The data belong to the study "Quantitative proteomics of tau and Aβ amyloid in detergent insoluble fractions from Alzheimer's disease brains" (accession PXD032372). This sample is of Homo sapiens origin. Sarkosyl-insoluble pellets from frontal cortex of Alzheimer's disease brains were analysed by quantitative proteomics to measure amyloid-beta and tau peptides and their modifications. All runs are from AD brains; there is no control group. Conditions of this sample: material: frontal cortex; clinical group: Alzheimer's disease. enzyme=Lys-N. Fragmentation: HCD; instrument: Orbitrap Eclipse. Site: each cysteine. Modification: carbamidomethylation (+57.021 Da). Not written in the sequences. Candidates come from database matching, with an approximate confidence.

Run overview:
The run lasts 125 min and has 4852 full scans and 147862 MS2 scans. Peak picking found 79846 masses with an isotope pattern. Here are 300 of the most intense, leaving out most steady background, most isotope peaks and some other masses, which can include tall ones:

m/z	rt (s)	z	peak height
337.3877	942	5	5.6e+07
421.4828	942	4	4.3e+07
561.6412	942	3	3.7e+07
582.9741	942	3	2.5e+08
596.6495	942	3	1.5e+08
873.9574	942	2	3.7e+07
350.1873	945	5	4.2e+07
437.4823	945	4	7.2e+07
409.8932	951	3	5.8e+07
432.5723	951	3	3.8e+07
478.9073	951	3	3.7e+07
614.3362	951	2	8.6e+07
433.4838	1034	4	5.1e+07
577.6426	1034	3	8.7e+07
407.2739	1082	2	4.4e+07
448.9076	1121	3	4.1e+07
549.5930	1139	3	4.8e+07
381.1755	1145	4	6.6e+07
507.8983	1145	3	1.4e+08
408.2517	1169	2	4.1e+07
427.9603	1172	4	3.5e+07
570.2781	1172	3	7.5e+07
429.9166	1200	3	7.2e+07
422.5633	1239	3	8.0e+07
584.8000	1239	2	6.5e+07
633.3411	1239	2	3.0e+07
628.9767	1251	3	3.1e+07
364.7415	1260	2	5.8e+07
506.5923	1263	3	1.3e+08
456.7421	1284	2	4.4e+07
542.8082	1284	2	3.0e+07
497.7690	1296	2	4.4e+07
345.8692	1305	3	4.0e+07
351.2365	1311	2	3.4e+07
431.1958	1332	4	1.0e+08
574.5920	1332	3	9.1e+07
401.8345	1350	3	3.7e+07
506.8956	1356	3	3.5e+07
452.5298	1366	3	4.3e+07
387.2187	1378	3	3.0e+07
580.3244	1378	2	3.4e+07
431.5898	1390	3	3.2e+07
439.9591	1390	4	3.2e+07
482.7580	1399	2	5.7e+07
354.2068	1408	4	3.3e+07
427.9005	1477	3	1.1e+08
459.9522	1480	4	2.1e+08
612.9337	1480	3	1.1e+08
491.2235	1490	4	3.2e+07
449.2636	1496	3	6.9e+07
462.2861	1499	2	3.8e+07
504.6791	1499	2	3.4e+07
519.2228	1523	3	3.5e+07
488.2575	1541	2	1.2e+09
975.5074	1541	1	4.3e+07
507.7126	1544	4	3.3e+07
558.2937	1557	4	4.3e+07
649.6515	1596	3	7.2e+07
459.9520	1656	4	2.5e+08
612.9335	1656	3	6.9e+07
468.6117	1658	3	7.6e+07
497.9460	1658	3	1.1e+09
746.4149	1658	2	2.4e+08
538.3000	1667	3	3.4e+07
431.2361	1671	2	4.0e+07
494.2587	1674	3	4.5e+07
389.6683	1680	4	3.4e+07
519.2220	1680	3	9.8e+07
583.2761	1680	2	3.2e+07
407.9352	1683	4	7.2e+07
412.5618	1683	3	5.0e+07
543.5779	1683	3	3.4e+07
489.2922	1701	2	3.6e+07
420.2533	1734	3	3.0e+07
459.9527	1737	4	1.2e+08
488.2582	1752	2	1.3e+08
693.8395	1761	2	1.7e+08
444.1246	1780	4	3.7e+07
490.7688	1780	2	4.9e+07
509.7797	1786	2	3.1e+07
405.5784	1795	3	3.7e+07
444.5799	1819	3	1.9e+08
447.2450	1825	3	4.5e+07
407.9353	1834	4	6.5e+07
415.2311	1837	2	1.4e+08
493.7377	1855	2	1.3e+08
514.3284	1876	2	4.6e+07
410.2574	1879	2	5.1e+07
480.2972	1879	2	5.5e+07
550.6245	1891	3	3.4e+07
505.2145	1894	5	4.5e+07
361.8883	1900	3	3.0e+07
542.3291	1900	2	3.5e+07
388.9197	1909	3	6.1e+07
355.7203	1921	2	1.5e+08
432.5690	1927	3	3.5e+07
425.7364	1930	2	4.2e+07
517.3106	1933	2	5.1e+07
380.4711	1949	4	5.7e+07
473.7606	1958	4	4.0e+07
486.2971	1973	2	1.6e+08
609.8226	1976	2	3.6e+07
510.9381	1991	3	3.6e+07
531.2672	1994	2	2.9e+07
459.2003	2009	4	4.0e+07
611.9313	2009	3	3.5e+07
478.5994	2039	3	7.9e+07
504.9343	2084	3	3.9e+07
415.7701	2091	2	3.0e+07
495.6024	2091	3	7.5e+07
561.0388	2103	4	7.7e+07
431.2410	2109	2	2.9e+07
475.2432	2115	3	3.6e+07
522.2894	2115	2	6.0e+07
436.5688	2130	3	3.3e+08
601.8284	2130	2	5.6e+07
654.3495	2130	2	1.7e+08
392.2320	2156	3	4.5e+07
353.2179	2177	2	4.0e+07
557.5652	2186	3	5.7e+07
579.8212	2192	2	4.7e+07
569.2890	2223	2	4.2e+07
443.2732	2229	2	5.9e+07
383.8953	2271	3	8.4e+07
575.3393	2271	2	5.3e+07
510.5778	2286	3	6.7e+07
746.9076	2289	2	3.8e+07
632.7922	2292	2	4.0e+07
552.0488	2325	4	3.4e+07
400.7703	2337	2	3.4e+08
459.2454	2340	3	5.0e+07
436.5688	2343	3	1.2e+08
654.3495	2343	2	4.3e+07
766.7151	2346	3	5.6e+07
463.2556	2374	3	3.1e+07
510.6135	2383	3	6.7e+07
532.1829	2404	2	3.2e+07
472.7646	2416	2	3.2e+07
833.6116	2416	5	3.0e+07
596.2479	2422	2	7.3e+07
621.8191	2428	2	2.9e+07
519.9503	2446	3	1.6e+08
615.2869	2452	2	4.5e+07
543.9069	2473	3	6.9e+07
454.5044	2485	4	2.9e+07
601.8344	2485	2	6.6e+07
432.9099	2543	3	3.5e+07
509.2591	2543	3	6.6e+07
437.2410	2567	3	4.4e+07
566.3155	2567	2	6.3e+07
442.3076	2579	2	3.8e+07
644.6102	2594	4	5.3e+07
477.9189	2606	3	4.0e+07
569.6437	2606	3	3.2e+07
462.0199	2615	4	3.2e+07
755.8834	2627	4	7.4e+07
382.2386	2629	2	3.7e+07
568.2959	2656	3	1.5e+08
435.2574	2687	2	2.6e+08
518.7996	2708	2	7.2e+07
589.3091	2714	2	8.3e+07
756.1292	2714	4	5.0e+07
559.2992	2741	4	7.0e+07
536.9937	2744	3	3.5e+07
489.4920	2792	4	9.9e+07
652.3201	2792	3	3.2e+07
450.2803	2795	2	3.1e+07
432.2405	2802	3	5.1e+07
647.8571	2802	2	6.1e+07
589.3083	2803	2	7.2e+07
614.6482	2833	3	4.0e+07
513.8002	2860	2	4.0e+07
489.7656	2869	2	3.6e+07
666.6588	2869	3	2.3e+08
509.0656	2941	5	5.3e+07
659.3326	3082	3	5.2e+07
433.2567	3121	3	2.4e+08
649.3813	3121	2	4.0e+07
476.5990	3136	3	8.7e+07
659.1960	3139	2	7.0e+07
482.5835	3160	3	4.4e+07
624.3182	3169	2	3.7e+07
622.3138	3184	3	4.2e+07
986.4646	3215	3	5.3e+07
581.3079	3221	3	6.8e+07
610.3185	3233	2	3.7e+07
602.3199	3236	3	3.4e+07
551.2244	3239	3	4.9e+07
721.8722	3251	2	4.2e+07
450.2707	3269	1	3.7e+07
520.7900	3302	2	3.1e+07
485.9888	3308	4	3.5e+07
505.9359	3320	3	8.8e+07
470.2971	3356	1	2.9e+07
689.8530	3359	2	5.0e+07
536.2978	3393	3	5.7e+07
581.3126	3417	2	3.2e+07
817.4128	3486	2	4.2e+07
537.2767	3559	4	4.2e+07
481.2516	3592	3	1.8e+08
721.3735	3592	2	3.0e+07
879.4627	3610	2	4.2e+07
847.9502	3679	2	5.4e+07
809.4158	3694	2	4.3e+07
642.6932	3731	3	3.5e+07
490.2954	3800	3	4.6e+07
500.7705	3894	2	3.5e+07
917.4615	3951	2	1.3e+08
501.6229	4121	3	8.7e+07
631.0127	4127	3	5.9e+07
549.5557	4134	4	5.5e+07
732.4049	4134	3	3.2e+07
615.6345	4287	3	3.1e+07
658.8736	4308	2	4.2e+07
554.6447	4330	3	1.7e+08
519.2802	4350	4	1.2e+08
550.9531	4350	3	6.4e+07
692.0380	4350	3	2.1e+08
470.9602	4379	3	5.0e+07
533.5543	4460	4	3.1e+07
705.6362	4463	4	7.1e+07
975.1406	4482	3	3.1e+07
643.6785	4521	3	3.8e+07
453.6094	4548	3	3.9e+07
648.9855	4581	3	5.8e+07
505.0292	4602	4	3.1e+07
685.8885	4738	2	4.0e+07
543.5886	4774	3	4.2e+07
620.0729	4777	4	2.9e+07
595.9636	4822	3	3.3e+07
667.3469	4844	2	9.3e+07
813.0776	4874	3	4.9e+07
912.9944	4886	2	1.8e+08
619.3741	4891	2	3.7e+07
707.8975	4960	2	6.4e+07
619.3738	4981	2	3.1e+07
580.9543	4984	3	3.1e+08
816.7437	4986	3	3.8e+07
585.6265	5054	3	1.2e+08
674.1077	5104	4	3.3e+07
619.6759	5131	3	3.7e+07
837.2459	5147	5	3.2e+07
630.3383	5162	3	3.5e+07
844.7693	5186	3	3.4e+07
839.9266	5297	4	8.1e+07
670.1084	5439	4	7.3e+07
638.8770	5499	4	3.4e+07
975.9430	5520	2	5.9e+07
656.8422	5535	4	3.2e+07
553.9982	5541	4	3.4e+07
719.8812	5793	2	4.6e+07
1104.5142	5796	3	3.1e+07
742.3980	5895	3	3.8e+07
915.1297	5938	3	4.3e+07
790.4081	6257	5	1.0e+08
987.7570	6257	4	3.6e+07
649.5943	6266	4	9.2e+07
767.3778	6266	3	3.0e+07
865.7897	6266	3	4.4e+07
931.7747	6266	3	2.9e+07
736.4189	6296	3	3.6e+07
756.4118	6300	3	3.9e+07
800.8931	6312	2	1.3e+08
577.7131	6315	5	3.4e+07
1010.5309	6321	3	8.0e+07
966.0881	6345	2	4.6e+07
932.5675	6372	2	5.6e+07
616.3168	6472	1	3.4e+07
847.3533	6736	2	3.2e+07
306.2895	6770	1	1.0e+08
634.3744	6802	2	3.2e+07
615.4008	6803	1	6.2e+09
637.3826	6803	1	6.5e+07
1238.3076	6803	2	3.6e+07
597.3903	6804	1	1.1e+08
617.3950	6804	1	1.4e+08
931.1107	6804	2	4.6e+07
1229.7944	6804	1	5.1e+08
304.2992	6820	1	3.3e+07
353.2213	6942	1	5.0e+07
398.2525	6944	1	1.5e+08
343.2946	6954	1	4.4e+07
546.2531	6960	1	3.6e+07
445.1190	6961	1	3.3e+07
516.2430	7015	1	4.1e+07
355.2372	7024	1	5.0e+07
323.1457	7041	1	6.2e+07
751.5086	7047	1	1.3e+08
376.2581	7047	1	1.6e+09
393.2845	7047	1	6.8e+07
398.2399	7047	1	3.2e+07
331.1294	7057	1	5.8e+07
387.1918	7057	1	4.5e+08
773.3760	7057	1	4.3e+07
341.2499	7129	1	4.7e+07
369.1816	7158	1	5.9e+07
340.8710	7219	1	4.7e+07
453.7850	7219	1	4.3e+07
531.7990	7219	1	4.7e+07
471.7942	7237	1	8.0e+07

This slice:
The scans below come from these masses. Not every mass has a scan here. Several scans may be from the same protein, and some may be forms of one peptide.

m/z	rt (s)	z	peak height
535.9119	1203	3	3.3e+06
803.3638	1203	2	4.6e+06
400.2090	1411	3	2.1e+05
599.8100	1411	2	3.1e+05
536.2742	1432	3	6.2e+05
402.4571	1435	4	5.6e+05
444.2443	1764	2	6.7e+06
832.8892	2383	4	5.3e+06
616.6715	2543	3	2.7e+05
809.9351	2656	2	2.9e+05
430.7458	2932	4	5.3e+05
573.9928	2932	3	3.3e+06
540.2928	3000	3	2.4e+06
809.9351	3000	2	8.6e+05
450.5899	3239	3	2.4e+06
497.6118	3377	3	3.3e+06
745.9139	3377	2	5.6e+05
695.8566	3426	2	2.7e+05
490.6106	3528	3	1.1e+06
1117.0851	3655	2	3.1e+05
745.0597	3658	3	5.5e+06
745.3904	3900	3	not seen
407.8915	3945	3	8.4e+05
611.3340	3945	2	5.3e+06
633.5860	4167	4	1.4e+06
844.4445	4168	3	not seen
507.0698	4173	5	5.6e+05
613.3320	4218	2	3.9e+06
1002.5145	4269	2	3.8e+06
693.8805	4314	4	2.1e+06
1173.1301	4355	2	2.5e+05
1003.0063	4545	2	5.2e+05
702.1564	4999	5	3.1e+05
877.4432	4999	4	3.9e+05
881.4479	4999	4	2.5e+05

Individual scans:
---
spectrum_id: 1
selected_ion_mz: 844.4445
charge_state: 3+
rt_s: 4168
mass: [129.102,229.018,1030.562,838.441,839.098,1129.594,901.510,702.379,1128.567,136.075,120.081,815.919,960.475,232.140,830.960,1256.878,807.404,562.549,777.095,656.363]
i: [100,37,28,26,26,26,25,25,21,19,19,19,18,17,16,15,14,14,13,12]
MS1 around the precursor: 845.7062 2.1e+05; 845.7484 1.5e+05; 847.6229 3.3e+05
Ranking:
1. KERVCNLIDSGTKEGASILLDGR (low, 60%)
2. something else (low, 40%)
What each peak is: y2 (232.140), y14^2+ (702.379), b14-17^2+ (807.404), b14^2+ (815.919), p-18^3+ (838.441), y9 (901.510), y10 (1030.562), b9 (1128.567)

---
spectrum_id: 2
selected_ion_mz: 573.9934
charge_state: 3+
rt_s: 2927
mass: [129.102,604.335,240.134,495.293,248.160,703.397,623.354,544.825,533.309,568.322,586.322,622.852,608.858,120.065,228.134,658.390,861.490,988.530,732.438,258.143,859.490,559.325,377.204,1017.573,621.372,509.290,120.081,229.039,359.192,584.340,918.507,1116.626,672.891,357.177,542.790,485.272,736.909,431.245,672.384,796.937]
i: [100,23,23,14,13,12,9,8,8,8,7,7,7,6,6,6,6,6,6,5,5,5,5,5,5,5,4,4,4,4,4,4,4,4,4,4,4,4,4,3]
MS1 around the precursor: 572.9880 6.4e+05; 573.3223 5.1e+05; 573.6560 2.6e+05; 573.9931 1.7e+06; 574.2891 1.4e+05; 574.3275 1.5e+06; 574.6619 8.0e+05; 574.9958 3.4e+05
Ranking:
1. KGFSIAKEGVVGAVEKT (very high, 99%)
What each peak is: y1 (120.065), imm(F) (120.081), internal VGA (228.134), internal KE-18 (240.134), y2 (248.160), internal KE (258.143), internal GAVE (357.177), y3-18 (359.192), y3 (377.204), b8^2+ (431.245), b10^2+ (509.290), b5 (533.309), p-17^3+ (568.322), y6-18 (586.322), b13^2+ (622.852), b13^2+ 13C (623.354), b14^2+ (672.384), b14^2+ 13C (672.891), y7 (703.397), b7 (732.438), b15^2+ (736.909), y9 (859.490), b8 (861.490), b9 (918.507), y10 (988.530), b10 (1017.573), b11 (1116.626)

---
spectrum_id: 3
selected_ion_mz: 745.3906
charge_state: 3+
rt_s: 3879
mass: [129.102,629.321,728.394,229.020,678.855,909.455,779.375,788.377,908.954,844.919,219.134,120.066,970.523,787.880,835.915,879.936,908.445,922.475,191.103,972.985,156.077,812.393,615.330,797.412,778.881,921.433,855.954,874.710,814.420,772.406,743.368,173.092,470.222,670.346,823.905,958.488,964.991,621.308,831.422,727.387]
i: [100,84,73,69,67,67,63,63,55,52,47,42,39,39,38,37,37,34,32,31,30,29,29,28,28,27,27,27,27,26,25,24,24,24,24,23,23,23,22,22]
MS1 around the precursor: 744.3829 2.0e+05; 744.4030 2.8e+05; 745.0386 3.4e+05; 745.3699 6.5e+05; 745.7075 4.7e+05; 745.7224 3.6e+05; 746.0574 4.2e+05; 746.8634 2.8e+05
Ranking:
1. KTKEQANAVSEAVVSSVN[+0.9840]TVAT (moderate, 80%)
2. something else (very low, 20%)
What each peak is: y1 (120.066), y2-18 (173.092), y2 (191.103), b12^2+ (629.321), b13-17^2+ (670.346), b13^2+ (678.855), b14^2+ (728.394), y8 (779.375), b17-18^2+ (855.954), b18^2+ (922.475), b9 (970.523), b19^2+ (972.985)

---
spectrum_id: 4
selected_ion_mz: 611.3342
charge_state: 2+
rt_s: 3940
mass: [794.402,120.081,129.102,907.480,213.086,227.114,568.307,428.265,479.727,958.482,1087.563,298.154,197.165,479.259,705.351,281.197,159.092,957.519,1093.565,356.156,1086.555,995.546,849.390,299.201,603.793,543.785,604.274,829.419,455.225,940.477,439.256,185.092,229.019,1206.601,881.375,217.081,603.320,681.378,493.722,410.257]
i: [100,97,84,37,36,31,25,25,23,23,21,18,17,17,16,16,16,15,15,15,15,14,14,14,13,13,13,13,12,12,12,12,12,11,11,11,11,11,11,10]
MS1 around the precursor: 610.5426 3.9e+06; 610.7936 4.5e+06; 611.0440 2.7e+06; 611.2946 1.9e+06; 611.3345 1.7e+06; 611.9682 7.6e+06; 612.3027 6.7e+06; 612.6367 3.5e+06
Ranking:
1. KWLPELVEHA (very high, 99%)
What each peak is: imm(W) (159.092), y2 (227.114), b2-17 (298.154), y3 (356.156), b3-18 (410.257), b3 (428.265), internal PELV (439.256), y4 (455.225), internal LVEH (479.259), y5 (568.307), internal PELVEH (705.351), y7 (794.402), y8 (907.480), b8 (995.546), y9 (1093.565)

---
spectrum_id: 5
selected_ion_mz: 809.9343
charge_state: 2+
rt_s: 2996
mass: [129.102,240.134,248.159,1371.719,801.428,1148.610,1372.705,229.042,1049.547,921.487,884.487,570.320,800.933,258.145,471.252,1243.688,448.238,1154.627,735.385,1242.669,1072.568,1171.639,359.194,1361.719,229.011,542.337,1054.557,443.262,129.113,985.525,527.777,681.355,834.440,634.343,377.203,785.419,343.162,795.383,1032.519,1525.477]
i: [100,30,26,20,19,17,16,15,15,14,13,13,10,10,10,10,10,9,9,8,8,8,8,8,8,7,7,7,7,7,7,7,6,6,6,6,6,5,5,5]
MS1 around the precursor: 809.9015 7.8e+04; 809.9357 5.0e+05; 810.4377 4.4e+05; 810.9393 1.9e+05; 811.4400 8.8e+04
Ranking:
1. KENVVQSVTSVAEKT (very high, 99%)
What each peak is: b2-18 (240.134), y2 (248.159), b2 (258.145), internal ENV (343.162), y3-18 (359.194), y3 (377.203), a4 (443.262), y4 (448.238), b4 (471.252), b10-18^2+ (527.777), b5 (570.320), y6 (634.343), y13^2+ (681.355), y7 (735.385), b7 (785.419), p-18^2+ (800.933), p-17^2+ (801.428), b8 (884.487), y9 (921.487), b9 (985.525), y10-17 (1032.519), y10 (1049.547), b10-18 (1054.557), b10 (1072.568), y11 (1148.610), b11-17 (1154.627), b11 (1171.639), b12 (1242.669), y13 (1361.719), b13 (1371.719)

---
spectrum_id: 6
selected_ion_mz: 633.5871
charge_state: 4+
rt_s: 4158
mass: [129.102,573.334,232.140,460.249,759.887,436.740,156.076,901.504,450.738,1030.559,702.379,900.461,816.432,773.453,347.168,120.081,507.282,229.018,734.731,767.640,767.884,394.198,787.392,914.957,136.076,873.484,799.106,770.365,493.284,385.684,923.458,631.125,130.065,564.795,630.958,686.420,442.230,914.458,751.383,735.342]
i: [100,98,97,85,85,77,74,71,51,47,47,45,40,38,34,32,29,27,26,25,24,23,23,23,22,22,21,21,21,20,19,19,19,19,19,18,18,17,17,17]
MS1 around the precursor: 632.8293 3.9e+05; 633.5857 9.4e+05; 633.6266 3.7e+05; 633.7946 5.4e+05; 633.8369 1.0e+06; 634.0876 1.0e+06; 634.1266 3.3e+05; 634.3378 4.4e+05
Ranking:
1. KERVCNLIDSGTKEGASILLDGR (very high, 99%)
What each peak is: y2 (232.140), y3 (347.168), b6-17^2+ (385.684), b6^2+ (394.198), b7-17^2+ (442.230), b7^2+ (450.738), y4 (460.249), b8^2+ (507.282), b9^2+ (564.795), y5 (573.334), y6 (686.420), y14^2+ (702.379), b13^2+ (751.383), y15^2+ (759.887), b6-17 (770.365), y7 (773.453), b6 (787.392), y16^2+ (816.432), b7 (900.461), y9 (901.504), b17-18^2+ (914.458), b17-17^2+ (914.957), b17^2+ (923.458), y10 (1030.559)

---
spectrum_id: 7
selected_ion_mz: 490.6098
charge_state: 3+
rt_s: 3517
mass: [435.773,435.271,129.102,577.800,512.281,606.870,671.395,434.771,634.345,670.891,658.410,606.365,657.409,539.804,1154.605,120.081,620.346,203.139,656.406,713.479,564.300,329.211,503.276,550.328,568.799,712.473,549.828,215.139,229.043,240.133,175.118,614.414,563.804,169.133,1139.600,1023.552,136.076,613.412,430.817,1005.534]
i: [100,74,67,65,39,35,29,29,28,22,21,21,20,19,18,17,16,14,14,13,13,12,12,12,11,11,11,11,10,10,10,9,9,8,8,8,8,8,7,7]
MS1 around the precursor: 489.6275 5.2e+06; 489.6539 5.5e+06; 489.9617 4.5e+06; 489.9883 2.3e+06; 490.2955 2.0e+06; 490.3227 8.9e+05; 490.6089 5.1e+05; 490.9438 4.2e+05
Ranking:
1. KPSERVPGATMLLA (low, 60%)
2. something else (low, 40%)
What each peak is: y2 (203.139), b10-18^2+ (503.276), b10^2+ (512.281), b11-18^2+ (568.799), b11^2+ (577.800), b12^2+ (634.345), b10-18 (1005.534), b10 (1023.552), b11 (1154.605)

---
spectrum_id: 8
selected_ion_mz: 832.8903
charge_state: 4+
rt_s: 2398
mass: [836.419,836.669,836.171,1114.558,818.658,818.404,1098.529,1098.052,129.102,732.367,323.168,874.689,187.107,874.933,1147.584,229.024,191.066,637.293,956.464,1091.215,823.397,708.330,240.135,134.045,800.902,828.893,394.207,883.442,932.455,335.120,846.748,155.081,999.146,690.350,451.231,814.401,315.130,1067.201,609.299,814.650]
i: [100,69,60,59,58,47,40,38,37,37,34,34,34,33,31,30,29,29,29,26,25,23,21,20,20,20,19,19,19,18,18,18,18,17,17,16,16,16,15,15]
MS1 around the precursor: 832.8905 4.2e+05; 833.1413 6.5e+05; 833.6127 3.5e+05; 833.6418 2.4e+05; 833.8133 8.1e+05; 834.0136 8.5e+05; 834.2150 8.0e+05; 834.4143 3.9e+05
Ranking:
1. KEDLRPSAPQQEGEASKEKEEVAEEAQSGGD (low, 60%)
2. something else (low, 40%)
What each peak is: y1 (134.045), y2 (191.066), b2-18 (240.135), y4 (335.120), b12^2+ (690.350), b25^3+ (932.455)

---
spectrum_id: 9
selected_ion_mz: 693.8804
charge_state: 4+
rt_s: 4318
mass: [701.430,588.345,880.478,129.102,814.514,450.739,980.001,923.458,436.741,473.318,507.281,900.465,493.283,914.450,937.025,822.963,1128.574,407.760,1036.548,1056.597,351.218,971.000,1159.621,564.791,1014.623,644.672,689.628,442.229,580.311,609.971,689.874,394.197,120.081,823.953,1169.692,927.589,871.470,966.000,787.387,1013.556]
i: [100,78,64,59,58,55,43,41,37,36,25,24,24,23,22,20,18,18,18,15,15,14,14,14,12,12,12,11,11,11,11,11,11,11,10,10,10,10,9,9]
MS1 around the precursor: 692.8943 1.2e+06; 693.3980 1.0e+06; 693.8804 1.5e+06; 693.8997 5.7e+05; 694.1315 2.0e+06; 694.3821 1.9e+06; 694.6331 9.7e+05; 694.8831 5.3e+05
Against scan 6, the neutral mass is about 241.17 Da heavier. Shared peaks include scan 6's b6, b6^2+, b7, b7^2+, b8^2+, b9^2+ and b17^2+. Shifted by that mass: that scan's y2 to 473.318 (y4 here), y3 to 588.345 (y5 here), y4 to 701.430 (y6 here), y5 to 814.514 (y7 here), y6 to 927.589 (y8 here).
Ranking:
1. KERVCNLIDSGTKEGASILLDGRKI (high, 90%)
What each peak is: y6^2+ (351.218), b6^2+ (394.197), y7^2+ (407.760), b7-17^2+ (442.229), b7^2+ (450.739), y4 (473.318), b8^2+ (507.281), b9^2+ (564.791), y5 (588.345), p-17^4+ (689.628), p-17^4+ 13C (689.874), y6 (701.430), b6 (787.387), y7 (814.514), y16^2+ (822.963), y17-18^2+ (871.470), y17^2+ (880.478), b7 (900.465), b17-18^2+ (914.450), b17^2+ (923.458), y8 (927.589), y18^2+ (937.025), b18-18^2+ (971.000), b18^2+ (980.001), b8 (1013.556), y9 (1014.623), b19^2+ (1036.548), b9 (1128.574)

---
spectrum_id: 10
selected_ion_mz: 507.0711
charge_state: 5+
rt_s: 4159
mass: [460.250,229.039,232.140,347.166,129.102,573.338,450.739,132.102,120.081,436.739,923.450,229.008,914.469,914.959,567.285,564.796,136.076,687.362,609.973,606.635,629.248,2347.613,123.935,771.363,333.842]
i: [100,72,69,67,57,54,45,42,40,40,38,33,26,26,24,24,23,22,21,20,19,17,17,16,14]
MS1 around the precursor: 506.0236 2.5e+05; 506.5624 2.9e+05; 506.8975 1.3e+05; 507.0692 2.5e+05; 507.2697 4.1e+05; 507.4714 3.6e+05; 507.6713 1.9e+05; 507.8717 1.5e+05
The same neutral mass as scan 6, in a different charge state and at about the same time. Recurring here: scan 6's b7^2+, b9^2+, b17^2+, y2, y3, y4 and y5.
Ranking:
1. KERVCNLIDSGTKEGASILLDGR (high, 90%)
What each peak is: y2 (232.140), y3 (347.166), b7^2+ (450.739), y4 (460.250), b9^2+ (564.796), y5 (573.338), b17-18^2+ (914.469), b17-17^2+ (914.959), b17^2+ (923.450)

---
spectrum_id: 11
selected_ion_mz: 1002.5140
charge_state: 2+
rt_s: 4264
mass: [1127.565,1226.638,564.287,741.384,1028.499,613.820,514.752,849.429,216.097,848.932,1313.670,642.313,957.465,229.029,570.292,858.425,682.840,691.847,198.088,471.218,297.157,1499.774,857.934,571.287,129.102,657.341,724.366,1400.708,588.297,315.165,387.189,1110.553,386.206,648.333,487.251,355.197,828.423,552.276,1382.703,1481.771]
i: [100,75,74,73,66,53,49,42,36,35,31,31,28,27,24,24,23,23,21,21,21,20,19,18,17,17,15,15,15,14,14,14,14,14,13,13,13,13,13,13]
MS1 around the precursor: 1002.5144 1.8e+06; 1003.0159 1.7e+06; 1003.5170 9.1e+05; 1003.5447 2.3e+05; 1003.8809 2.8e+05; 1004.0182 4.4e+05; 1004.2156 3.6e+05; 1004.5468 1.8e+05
Ranking:
1. KEQANAVSEAVVSSVNTVAT (very high, 99%)
What each peak is: internal NT-18 (198.088), internal NT (216.097), internal VNT-18 (297.157), internal VNT (315.165), b3 (386.206), internal AVSE (387.189), y5-18 (487.251), b10^2+ (514.752), b11^2+ (564.287), b5 (571.287), b12^2+ (613.820), b6 (642.313), b13-18^2+ (648.333), b13^2+ (657.341), b14-18^2+ (691.847), b7-17 (724.366), b7 (741.384), b8 (828.423), b17-18^2+ (848.932), b17-17^2+ (849.429), b17^2+ (857.934), b9 (957.465), b10 (1028.499), b11-17 (1110.553), b11 (1127.565), b12 (1226.638), b13 (1313.670), b14-18 (1382.703), b14 (1400.708), b15-18 (1481.771), b15 (1499.774)

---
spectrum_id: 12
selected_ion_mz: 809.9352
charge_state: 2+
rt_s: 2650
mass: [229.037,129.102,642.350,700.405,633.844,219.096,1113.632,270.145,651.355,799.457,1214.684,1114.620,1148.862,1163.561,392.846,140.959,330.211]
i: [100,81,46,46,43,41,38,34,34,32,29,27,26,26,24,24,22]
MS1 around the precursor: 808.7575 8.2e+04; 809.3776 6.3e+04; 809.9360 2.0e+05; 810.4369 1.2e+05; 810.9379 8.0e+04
Ranking:
1. KTKENVVQSVTSVAE (high, 90%)
What each peak is: y2 (219.096), b12-18^2+ (642.350), b12^2+ (651.355), b6 (700.405), b7 (799.457), b10 (1113.632), b11 (1214.684)

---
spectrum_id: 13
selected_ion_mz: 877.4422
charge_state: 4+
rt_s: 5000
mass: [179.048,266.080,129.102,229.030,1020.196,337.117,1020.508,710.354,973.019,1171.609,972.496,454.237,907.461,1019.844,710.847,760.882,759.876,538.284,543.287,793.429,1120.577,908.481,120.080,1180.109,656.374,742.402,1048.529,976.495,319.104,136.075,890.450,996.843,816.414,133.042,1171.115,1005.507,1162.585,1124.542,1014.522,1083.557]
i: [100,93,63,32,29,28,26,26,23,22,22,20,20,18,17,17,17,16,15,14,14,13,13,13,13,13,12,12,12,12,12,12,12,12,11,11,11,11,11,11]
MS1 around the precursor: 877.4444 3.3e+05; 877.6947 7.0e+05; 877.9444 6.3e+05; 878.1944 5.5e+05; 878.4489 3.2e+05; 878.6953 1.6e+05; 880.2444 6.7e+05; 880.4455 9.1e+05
Ranking:
1. KWIDIHNPATNEVIGRVPQATKAEMDAAIASC (high, 90%)
What each peak is: imm(C(cam)) (133.042), y1 (179.048), y2 (266.080), y3-18 (319.104), y3 (337.117), b7^2+ (454.237), b9^2+ (538.284), b4 (543.287), b5 (656.374), b12^2+ (710.354), b13^2+ (759.876), b6 (793.429), b14^2+ (816.414), b7-17 (890.450), b7 (907.461), b26^3+ (972.496), b28^3+ (1019.844), b20^2+ (1120.577), b21-17^2+ (1162.585), b21^2+ (1171.115), b21^2+ 13C (1171.609)

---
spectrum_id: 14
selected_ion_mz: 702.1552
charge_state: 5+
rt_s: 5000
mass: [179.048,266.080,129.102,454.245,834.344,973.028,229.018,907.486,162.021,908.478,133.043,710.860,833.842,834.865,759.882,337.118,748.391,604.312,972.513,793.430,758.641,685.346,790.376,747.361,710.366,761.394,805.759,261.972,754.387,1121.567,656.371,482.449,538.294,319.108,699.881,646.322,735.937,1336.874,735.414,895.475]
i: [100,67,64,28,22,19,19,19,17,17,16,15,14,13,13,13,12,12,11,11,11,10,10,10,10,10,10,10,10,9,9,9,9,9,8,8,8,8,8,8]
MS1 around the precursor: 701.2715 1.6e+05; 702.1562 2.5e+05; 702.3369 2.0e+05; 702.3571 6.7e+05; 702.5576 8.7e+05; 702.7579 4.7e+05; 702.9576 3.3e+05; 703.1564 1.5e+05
The same neutral mass as scan 13, in a different charge state and at about the same time. Recurring here: scan 13's b6, b7^2+, b9^2+, b12^2+, b13^2+, y1, y2 and y3.
Ranking:
1. KWIDIHNPATNEVIGRVPQATKAEMDAAIASC (high, 90%)
What each peak is: imm(C(cam)) (133.043), y1 (179.048), y2 (266.080), y3-18 (319.108), y3 (337.118), b7^2+ (454.245), b9^2+ (538.294), b5 (656.371), b12^2+ (710.366), b13^2+ (759.882), b6 (793.430), b7 (907.486), b17^2+ (972.513)

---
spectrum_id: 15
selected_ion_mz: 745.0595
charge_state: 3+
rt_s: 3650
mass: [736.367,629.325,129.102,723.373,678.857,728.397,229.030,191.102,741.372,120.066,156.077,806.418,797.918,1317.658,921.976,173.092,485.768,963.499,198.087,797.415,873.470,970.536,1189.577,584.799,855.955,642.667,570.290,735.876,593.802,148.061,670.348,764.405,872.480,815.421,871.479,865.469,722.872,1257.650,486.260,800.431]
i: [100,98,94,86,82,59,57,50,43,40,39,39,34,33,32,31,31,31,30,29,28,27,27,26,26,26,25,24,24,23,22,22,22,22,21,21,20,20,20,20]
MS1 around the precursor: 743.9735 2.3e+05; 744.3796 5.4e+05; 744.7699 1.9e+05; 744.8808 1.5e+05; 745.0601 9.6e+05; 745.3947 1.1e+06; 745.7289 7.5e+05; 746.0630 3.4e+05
Compared with scan 11, this peptide measures about 229.14 Da heavier. Shifted by that mass, divided by the ion's charge: that scan's b5 to 800.431 (b7 here), b7 to 970.536 (b9 here), b10 to 1257.650 (b12 here), b10^2+ to 629.325 (b12^2+ here), b11^2+ to 678.857 (b13^2+ here).
Ranking:
1. KTKEQANAVSEAVVSSVNTVAT (very high, 99%)
What each peak is: y1 (120.066), y2-18 (173.092), y2 (191.102), b9^2+ (485.768), b11-18^2+ (584.799), b11^2+ (593.802), b12^2+ (629.325), b13-17^2+ (670.348), b13^2+ (678.857), b14^2+ (728.397), b7 (800.431), b16-18^2+ (806.418), b16^2+ (815.421), b17-18^2+ (855.955), b8 (871.479), b8 13C (872.480), b18^2+ (921.976), b19-18^2+ (963.499), b9 (970.536), b12 (1257.650)

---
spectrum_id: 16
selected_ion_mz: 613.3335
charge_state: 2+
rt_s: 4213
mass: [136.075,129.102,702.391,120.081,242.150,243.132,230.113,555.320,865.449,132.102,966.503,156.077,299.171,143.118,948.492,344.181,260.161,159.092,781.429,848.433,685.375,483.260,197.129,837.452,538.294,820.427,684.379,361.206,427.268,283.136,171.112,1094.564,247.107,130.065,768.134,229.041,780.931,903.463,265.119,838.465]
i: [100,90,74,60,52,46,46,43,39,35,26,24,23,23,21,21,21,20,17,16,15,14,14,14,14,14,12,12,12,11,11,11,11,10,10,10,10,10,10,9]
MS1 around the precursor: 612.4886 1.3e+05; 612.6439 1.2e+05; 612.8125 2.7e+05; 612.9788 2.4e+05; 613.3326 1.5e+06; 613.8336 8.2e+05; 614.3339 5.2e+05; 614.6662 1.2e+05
Ranking:
1. KQGIQFYTQL (very high, 99%)
What each peak is: imm(F) (120.081), y1 (132.102), imm(Y) (136.075), internal GI-28 (143.118), internal GI (171.112), internal TQ (230.113), y2-18 (242.150), y2-17 (243.132), internal YT-18 (247.107), y2 (260.161), internal YT (265.119), internal QGI (299.171), y3-17 (344.181), y3 (361.206), b4 (427.268), b5-17 (538.294), b5 (555.320), b6-18 (684.379), b6-17 (685.375), b6 (702.391), b7-17 (848.433), b7 (865.449), b8-18 (948.492), b8 (966.503), b9 (1094.564)

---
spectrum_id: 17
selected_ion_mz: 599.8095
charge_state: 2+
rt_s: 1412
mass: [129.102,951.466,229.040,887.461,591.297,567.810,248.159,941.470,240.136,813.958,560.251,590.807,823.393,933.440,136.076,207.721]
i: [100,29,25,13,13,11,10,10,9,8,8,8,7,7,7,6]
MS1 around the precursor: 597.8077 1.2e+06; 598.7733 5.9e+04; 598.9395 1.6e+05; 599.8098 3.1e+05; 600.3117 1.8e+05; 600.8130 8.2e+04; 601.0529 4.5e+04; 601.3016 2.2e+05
Ranking:
1. KEGVM[+15.9949]YVGAKT (high, 90%)
What each peak is: imm(Y) (136.076), b2-18 (240.136), y2 (248.159), p-64^2+ (567.810), p-18^2+ (590.807), p-17^2+ (591.297), b7 (823.393), b9-64 (887.461), b9-18 (933.440), y9 (941.470), b9 (951.466)

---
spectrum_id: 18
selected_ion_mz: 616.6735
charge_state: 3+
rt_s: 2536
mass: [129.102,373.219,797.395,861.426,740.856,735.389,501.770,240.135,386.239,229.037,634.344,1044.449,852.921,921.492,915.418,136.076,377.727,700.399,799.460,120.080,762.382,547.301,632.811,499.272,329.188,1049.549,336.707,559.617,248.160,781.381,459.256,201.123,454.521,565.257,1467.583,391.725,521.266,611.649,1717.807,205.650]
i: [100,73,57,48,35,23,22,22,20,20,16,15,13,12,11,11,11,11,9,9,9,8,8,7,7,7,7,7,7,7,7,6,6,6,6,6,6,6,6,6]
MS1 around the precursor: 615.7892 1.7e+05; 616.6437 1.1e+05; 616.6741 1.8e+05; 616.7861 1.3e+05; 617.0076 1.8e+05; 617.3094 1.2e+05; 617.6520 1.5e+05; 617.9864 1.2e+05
Relative to scan 5, the neutral mass is about 229.14 Da heavier. Recurring here: scan 5's y2, y6, y7, y9 and y10. Shifted by that mass: scan 5's b4 to 700.399 (b6 here), b5 to 799.460 (b7 here).
Ranking:
1. KTKENVVQSVTSVAEKT (high, 90%)
What each peak is: y2 (248.160), b7-17^2+ (391.725), b9-17^2+ (499.272), y5 (547.301), y6 (634.344), b6 (700.399), y7 (735.389), b7 (799.460), y9 (921.492), y10 (1049.549)

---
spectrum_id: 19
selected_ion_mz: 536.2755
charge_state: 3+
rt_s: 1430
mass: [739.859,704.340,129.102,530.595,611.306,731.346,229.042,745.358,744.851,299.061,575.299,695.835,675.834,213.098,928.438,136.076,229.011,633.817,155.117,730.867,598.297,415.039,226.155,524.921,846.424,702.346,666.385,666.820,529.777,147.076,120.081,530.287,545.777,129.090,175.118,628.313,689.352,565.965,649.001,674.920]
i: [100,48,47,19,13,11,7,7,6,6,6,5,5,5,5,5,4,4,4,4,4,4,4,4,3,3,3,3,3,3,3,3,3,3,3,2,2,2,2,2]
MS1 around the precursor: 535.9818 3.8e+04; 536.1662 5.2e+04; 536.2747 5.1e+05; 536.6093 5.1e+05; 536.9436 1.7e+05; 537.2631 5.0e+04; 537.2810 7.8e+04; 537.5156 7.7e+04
Ranking:
1. KAGEYIFERGSRHG (high, 90%)
What each peak is: b3-18^2+ (120.081), imm(Y) (136.076), y2 (213.098), y9^2+ (529.777), p-17^3+ (530.595), y10^2+ (611.306), y11-18^2+ (666.820), y11^2+ (675.834), b12-17^2+ (689.352), y12^2+ (704.340), y13-17^2+ (731.346), y13^2+ (739.859), y8-17 (928.438)

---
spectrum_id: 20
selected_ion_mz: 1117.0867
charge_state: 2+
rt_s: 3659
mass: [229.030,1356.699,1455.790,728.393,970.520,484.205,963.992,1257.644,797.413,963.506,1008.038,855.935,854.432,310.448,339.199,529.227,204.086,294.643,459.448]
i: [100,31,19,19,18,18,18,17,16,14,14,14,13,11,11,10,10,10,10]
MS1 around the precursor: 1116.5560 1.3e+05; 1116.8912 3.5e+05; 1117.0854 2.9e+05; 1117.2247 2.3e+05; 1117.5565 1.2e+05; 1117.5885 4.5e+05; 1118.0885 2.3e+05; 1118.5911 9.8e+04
Same neutral mass as scan 15, at another charge and at about the same time. Shared peaks include that scan's b9, b12 and b14^2+.
Ranking:
1. KTKEQANAVSEAVVSSVNTVAT (low, 60%)
2. something else (low, 40%)
What each peak is: b14^2+ (728.393), b8-17 (854.432), b19-18^2+ (963.506), b19-17^2+ (963.992), b9 (970.520), b12 (1257.644), b13 (1356.699), b14 (1455.790)

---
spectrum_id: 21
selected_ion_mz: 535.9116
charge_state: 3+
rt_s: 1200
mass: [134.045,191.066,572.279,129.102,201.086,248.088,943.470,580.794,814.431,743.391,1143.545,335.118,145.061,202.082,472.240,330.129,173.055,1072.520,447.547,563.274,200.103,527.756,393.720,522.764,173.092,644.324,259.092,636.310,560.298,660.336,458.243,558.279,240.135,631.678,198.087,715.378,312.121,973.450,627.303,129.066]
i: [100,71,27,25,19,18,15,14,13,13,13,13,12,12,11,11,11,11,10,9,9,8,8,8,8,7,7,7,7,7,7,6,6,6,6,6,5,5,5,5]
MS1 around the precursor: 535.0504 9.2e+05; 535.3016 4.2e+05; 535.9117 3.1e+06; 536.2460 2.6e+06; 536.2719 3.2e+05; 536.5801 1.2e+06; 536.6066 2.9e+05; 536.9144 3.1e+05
Ranking:
1. KEKEEVAEEAQSGGD (very high, 99%)
What each peak is: y1 (134.045), internal SG (145.061), y2-18 (173.055), internal AE-28 (173.092), y2 (191.066), internal AQ (200.103), internal AE (201.086), internal SGG (202.082), b2-18 (240.135), y3 (248.088), internal EE (259.092), internal AEE-18 (312.121), internal AEE (330.129), y4 (335.118), b8^2+ (472.240), b9-18^2+ (527.756), b10-18^2+ (563.274), b10^2+ (572.279), b5-17 (627.303), b11^2+ (636.310), b5 (644.324), b6 (743.391), b7 (814.431), b8 (943.470), b9 (1072.520), b10 (1143.545)

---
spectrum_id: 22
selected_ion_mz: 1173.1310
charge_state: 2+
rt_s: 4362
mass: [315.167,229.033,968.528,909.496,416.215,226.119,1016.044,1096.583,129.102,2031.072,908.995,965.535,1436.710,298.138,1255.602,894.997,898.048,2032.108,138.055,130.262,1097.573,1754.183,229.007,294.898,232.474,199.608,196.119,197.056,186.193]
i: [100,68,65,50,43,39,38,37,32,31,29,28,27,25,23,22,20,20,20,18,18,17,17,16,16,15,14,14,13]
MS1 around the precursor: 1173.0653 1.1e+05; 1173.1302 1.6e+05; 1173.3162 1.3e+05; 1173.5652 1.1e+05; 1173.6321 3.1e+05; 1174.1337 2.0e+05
Ranking:
1. KNLRVNAGDQPGADLGPLITPQA (high, 90%)
What each peak is: b2-17 (226.119), y3-17 (298.138), y3 (315.167), y4 (416.215), b18^2+ (908.995), b18^2+ 13C (909.496), b19^2+ (965.535), b9 (968.528), b20^2+ (1016.044), b10 (1096.583), b14 (1436.710), b20 (2031.072)

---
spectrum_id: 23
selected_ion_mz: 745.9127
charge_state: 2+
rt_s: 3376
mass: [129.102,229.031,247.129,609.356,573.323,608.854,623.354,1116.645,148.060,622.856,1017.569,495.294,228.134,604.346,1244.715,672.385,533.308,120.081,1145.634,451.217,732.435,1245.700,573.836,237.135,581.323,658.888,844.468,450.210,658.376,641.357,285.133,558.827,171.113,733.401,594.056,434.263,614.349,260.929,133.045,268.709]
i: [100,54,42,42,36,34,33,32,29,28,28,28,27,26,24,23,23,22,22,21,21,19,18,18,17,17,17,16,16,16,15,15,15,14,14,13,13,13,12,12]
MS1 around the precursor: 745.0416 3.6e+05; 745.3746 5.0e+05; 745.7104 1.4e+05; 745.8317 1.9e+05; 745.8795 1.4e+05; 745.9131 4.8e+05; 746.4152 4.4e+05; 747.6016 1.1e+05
Against scan 2, the neutral mass is about 229.15 Da lighter. The peaks in common include scan 2's b5, b7, b10, b11, b13^2+ and b14^2+. Shifted by that mass: scan 2's y3 to 148.060 (y1 here).
Ranking:
1. KGFSIAKEGVVGAVE (very high, 99%)
What each peak is: imm(F) (120.081), y1 (148.060), internal VGA (228.134), y2 (247.129), b5 (533.308), b11^2+ (558.827), y6 (573.323), b6 (604.346), b13-17^2+ (614.349), b13^2+ (622.856), b13^2+ 13C (623.354), b14^2+ (672.385), b7 (732.435), b8-17 (844.468), b10 (1017.569), b11 (1116.645), b13 (1244.715)

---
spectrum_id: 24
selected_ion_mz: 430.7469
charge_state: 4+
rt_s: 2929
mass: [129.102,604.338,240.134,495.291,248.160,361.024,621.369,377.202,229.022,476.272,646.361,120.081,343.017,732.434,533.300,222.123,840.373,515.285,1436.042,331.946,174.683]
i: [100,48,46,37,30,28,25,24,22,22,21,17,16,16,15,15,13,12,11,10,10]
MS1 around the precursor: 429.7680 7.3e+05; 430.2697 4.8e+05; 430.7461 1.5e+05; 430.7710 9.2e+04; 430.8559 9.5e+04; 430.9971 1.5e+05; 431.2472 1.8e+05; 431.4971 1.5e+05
Same neutral mass as scan 2, at another charge and at about the same time. The peaks in common include that scan's b5, b7, y2 and y3.
Ranking:
1. KGFSIAKEGVVGAVEKT (high, 90%)
What each peak is: imm(F) (120.081), y2 (248.160), y3 (377.202), y4 (476.272), b5-18 (515.285), b5 (533.300), b6 (604.338), b7 (732.434)

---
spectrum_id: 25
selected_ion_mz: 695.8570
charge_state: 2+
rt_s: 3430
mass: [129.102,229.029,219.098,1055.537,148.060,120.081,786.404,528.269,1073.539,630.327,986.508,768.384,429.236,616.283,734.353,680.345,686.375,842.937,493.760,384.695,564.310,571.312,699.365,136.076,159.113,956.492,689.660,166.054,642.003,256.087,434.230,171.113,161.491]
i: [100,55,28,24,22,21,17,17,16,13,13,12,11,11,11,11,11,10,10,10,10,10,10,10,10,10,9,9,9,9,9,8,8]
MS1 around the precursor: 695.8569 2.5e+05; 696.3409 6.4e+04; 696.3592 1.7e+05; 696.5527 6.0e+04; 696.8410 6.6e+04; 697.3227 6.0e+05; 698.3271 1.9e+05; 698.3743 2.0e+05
Relative to scan 12, the neutral mass is about 228.16 Da lighter. Shared peaks include that scan's y2. Shifted by that mass: scan 12's b7 to 571.312 (b5 here), b11 to 986.508 (b9 here).
Ranking:
1. KEN[+0.9840]VVQSVTSVAE (high, 90%)
What each peak is: y1 (148.060), y2 (219.098), b7-18^2+ (384.695), b8-18^2+ (434.230), b9^2+ (493.760), b10-18^2+ (528.269), b5 (571.312), b6 (699.365), b7-18 (768.384), b7 (786.404), b9 (986.508), b10-18 (1055.537), b10 (1073.539)

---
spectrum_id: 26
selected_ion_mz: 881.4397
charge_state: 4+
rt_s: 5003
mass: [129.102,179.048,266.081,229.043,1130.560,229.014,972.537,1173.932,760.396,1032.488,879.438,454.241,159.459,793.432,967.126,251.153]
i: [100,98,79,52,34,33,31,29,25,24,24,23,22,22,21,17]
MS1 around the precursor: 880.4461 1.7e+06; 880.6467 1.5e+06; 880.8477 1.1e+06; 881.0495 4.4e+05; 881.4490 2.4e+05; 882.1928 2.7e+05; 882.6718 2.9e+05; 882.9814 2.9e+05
Relative to scan 13, this peptide measures about 15.99 Da heavier. The peaks in common include scan 13's b6, b7^2+, y1 and y2.
Ranking:
1. KWIDIHNPATNEVIGRVPQATKAEM[+15.9949]DAAIASC (low, 60%)
2. something else (low, 40%)
What each peak is: y1 (179.048), y2 (266.081), b7^2+ (454.241), b6 (793.432), b17^2+ (972.537), y29^3+ (1032.488)

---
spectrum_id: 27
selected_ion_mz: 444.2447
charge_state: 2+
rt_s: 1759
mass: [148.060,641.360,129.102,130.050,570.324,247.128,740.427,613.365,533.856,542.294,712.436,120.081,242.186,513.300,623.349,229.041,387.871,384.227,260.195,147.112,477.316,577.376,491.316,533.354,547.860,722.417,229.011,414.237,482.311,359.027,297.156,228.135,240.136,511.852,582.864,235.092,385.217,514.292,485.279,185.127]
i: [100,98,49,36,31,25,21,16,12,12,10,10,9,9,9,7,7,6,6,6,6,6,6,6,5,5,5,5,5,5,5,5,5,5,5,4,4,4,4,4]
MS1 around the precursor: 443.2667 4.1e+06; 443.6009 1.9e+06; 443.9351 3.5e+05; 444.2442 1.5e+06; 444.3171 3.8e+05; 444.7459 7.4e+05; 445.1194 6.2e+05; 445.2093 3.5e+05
Compared with scan 23, the neutral mass is about 603.34 Da lighter. The peaks in common include scan 23's y1 and y2. Moved by the same mass: scan 23's b10 to 414.237 (b4 here), b11 to 513.300 (b5 here).
Ranking:
1. KEGVVGAVE (very high, 98%)
What each peak is: y1-18 (130.050), y1 (148.060), internal VGA (228.135), b2-18 (240.136), y2 (247.128), b3-18 (297.156), b4 (414.237), b5 (513.300), b6 (570.324), a7 (613.365), b7-18 (623.349), b7 (641.360), a8 (712.436), b8-18 (722.417), b8 (740.427)

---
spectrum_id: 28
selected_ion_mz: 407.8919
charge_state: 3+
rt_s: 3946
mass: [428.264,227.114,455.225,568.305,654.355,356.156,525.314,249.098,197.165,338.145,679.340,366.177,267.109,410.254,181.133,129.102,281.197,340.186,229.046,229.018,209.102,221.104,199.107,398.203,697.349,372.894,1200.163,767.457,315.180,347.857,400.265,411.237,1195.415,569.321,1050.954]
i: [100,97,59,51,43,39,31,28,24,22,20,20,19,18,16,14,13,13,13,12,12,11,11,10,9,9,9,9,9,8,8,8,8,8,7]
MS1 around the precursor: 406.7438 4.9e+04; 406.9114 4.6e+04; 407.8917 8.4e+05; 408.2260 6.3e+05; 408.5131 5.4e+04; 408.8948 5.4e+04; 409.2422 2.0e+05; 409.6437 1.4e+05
The same neutral mass as scan 4, at another charge and at about the same time. The peaks in common include that scan's b3, y2, y3, y4 and y5.
Ranking:
1. KWLPELVEHA (very high, 99%)
What each peak is: y2-18 (209.102), y2 (227.114), internal EH-18 (249.098), internal EH (267.109), b2 (315.180), y3-18 (338.145), internal LPE (340.186), y3 (356.156), internal VEH (366.177), a3 (400.265), b3-18 (410.254), b3-17 (411.237), b3 (428.264), y4 (455.225), b4 (525.314), y5 (568.305), b5 (654.355), y6-18 (679.340), y6 (697.349), b6 (767.457)

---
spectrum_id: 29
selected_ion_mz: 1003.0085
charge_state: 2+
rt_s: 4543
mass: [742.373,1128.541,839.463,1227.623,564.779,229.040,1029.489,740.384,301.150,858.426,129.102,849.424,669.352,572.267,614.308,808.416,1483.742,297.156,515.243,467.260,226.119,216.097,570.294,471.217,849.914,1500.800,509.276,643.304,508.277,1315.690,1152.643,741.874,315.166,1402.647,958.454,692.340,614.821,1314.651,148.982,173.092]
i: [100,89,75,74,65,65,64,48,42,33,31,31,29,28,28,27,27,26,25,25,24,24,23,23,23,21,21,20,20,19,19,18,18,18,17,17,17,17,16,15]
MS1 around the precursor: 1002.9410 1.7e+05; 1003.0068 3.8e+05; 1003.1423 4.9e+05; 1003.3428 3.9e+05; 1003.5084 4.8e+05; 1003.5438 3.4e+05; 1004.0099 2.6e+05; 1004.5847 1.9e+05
Relative to scan 11, this peptide measures about 0.99 Da heavier. Moved by the same mass: that scan's b5 to 572.267, b6 to 643.304, b7 to 742.373, b9 to 958.454, b10 to 1029.489.
Ranking:
1. KEQAN[+0.9840]AVSEAVVSSVNTVAT (moderate, 70%)
2. KEQ[+0.9840]ANAVSEAVVSSVNTVAT (very low, 15%)
3. something else (very low, 15%)
What each peak is (top candidate): y2-18 (173.092), internal NT (216.097), internal VNT-18 (297.156), internal SVN (301.150), internal VNT (315.166), b10^2+ (515.243), b11^2+ (564.779), b5 (572.267), b12^2+ (614.308), b6 (643.304), b14-18^2+ (692.340), b15-18^2+ (741.874), b7 (742.373), b17-18^2+ (849.424), b17-17^2+ (849.914), b17^2+ (858.426), b9 (958.454), b10 (1029.489), b11 (1128.541), b12 (1227.623), b13 (1314.651), b15-17 (1483.742)

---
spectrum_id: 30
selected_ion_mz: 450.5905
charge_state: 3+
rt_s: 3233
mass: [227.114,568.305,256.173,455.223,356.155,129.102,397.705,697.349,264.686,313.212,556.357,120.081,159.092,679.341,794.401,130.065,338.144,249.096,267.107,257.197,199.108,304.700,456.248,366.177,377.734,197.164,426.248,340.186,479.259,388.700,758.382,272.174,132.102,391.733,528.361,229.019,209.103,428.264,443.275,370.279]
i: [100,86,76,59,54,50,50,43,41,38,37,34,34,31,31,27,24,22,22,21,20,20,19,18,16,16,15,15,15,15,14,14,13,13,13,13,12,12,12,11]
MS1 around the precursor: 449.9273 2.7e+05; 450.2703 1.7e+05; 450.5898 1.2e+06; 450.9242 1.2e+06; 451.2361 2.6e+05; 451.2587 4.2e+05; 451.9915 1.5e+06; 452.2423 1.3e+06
Against scan 28, this peptide measures about 128.10 Da heavier. Shared peaks include that scan's y2, y3, y4, y5 and y6. Moved by the same mass: that scan's b2 to 443.275 (b3 here), b3 to 556.357 (b4 here).
Ranking:
1. KKWLPELVEHA (very high, 99%)
What each peak is: b2^2+ (129.102), imm(W) (159.092), y2-18 (209.103), y2 (227.114), internal EH-18 (249.096), b2 (257.197), internal EH (267.107), y3-18 (338.144), internal LPE (340.186), y3 (356.155), internal VEH (366.177), y7-18^2+ (388.700), b6^2+ (391.733), y7^2+ (397.705), b3-17 (426.248), internal KWL (428.264), b3 (443.275), y4 (455.223), internal LVEH (479.259), a4 (528.361), b4 (556.357), y5 (568.305), y6-18 (679.341), y6 (697.349), y7 (794.401)

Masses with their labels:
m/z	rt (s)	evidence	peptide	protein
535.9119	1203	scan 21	KEKEEVAEEAQSGGD	SNCG
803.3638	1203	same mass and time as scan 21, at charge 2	KEKEEVAEEAQSGGD	SNCG
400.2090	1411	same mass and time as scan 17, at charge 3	KEGVM[+15.9949]YVGAKT	SNCG
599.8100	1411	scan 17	KEGVM[+15.9949]YVGAKT	SNCG
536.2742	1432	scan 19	KAGEYIFERGSRHG	ALDH6A1
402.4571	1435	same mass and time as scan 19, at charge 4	KAGEYIFERGSRHG	ALDH6A1
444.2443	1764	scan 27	KEGVVGAVE	SNCG
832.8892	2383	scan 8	KEDLRPSAPQQEGEASKEKEEVAEEAQSGGD (uncertain)	SNCG, if the peptide is right
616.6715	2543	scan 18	KTKENVVQSVTSVAEKT	SNCG
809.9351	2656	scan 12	KTKENVVQSVTSVAE	SNCG
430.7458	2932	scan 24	KGFSIAKEGVVGAVEKT	SNCG
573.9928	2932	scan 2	KGFSIAKEGVVGAVEKT	SNCG
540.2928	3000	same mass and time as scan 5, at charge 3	KENVVQSVTSVAEKT	SNCG
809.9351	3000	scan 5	KENVVQSVTSVAEKT	SNCG
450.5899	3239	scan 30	KKWLPELVEHA	ALDH6A1
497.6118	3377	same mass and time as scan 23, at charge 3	KGFSIAKEGVVGAVE	SNCG
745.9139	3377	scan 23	KGFSIAKEGVVGAVE	SNCG
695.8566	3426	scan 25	KEN[+0.9840]VVQSVTSVAE	SNCG
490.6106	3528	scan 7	KPSERVPGATMLLA (uncertain)	ALDH6A1, if the peptide is right
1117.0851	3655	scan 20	KTKEQANAVSEAVVSSVNTVAT (uncertain)	SNCG, if the peptide is right
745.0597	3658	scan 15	KTKEQANAVSEAVVSSVNTVAT	SNCG
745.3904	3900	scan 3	KTKEQANAVSEAVVSSVN[+0.9840]TVAT (uncertain)	SNCG, if the peptide is right
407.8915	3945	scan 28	KWLPELVEHA	ALDH6A1
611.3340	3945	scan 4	KWLPELVEHA	ALDH6A1
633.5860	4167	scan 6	KERVCNLIDSGTKEGASILLDGR	ALDH6A1
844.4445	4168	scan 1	KERVCNLIDSGTKEGASILLDGR (uncertain)	ALDH6A1, if the peptide is right
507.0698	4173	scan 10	KERVCNLIDSGTKEGASILLDGR	ALDH6A1
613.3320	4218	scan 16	KQGIQFYTQL	ALDH6A1
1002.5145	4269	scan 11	KEQANAVSEAVVSSVNTVAT	SNCG
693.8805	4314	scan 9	KERVCNLIDSGTKEGASILLDGRKI	ALDH6A1
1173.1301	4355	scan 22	KNLRVNAGDQPGADLGPLITPQA	ALDH6A1
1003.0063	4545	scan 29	KEQAN[+0.9840]AVSEAVVSSVNTVAT (site uncertain)	SNCG
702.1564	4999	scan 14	KWIDIHNPATNEVIGRVPQATKAEMDAAIASC	ALDH6A1
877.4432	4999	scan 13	KWIDIHNPATNEVIGRVPQATKAEMDAAIASC	ALDH6A1
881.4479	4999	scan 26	KWIDIHNPATNEVIGRVPQATKAEM[+15.9949]DAAIASC (uncertain)	ALDH6A1, if the peptide is right

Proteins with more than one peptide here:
- Scans 2, 5, 11, 12, 15, 17, 18, 21, 23, 24, 25, 27 and 29: 11 peptides of Gamma-synuclein (SNCG, O76070). These scans cover residues 6-22, 34-79 and 113-127 of its 127 residues. Scans 3, 8 and 20 may belong here too.
- Scans 4, 6, 9, 10, 13, 14, 16, 19, 22, 28 and 30: 8 peptides of Methylmalonate-semialdehyde/malonate-semialdehyde dehydrogenase [acylating], mitochondrial (ALDH6A1, Q02252). These scans cover residues 55-86, 264-277, 330-388 and 500-509 of its 535 residues. Scans 1, 7 and 26 may belong here too.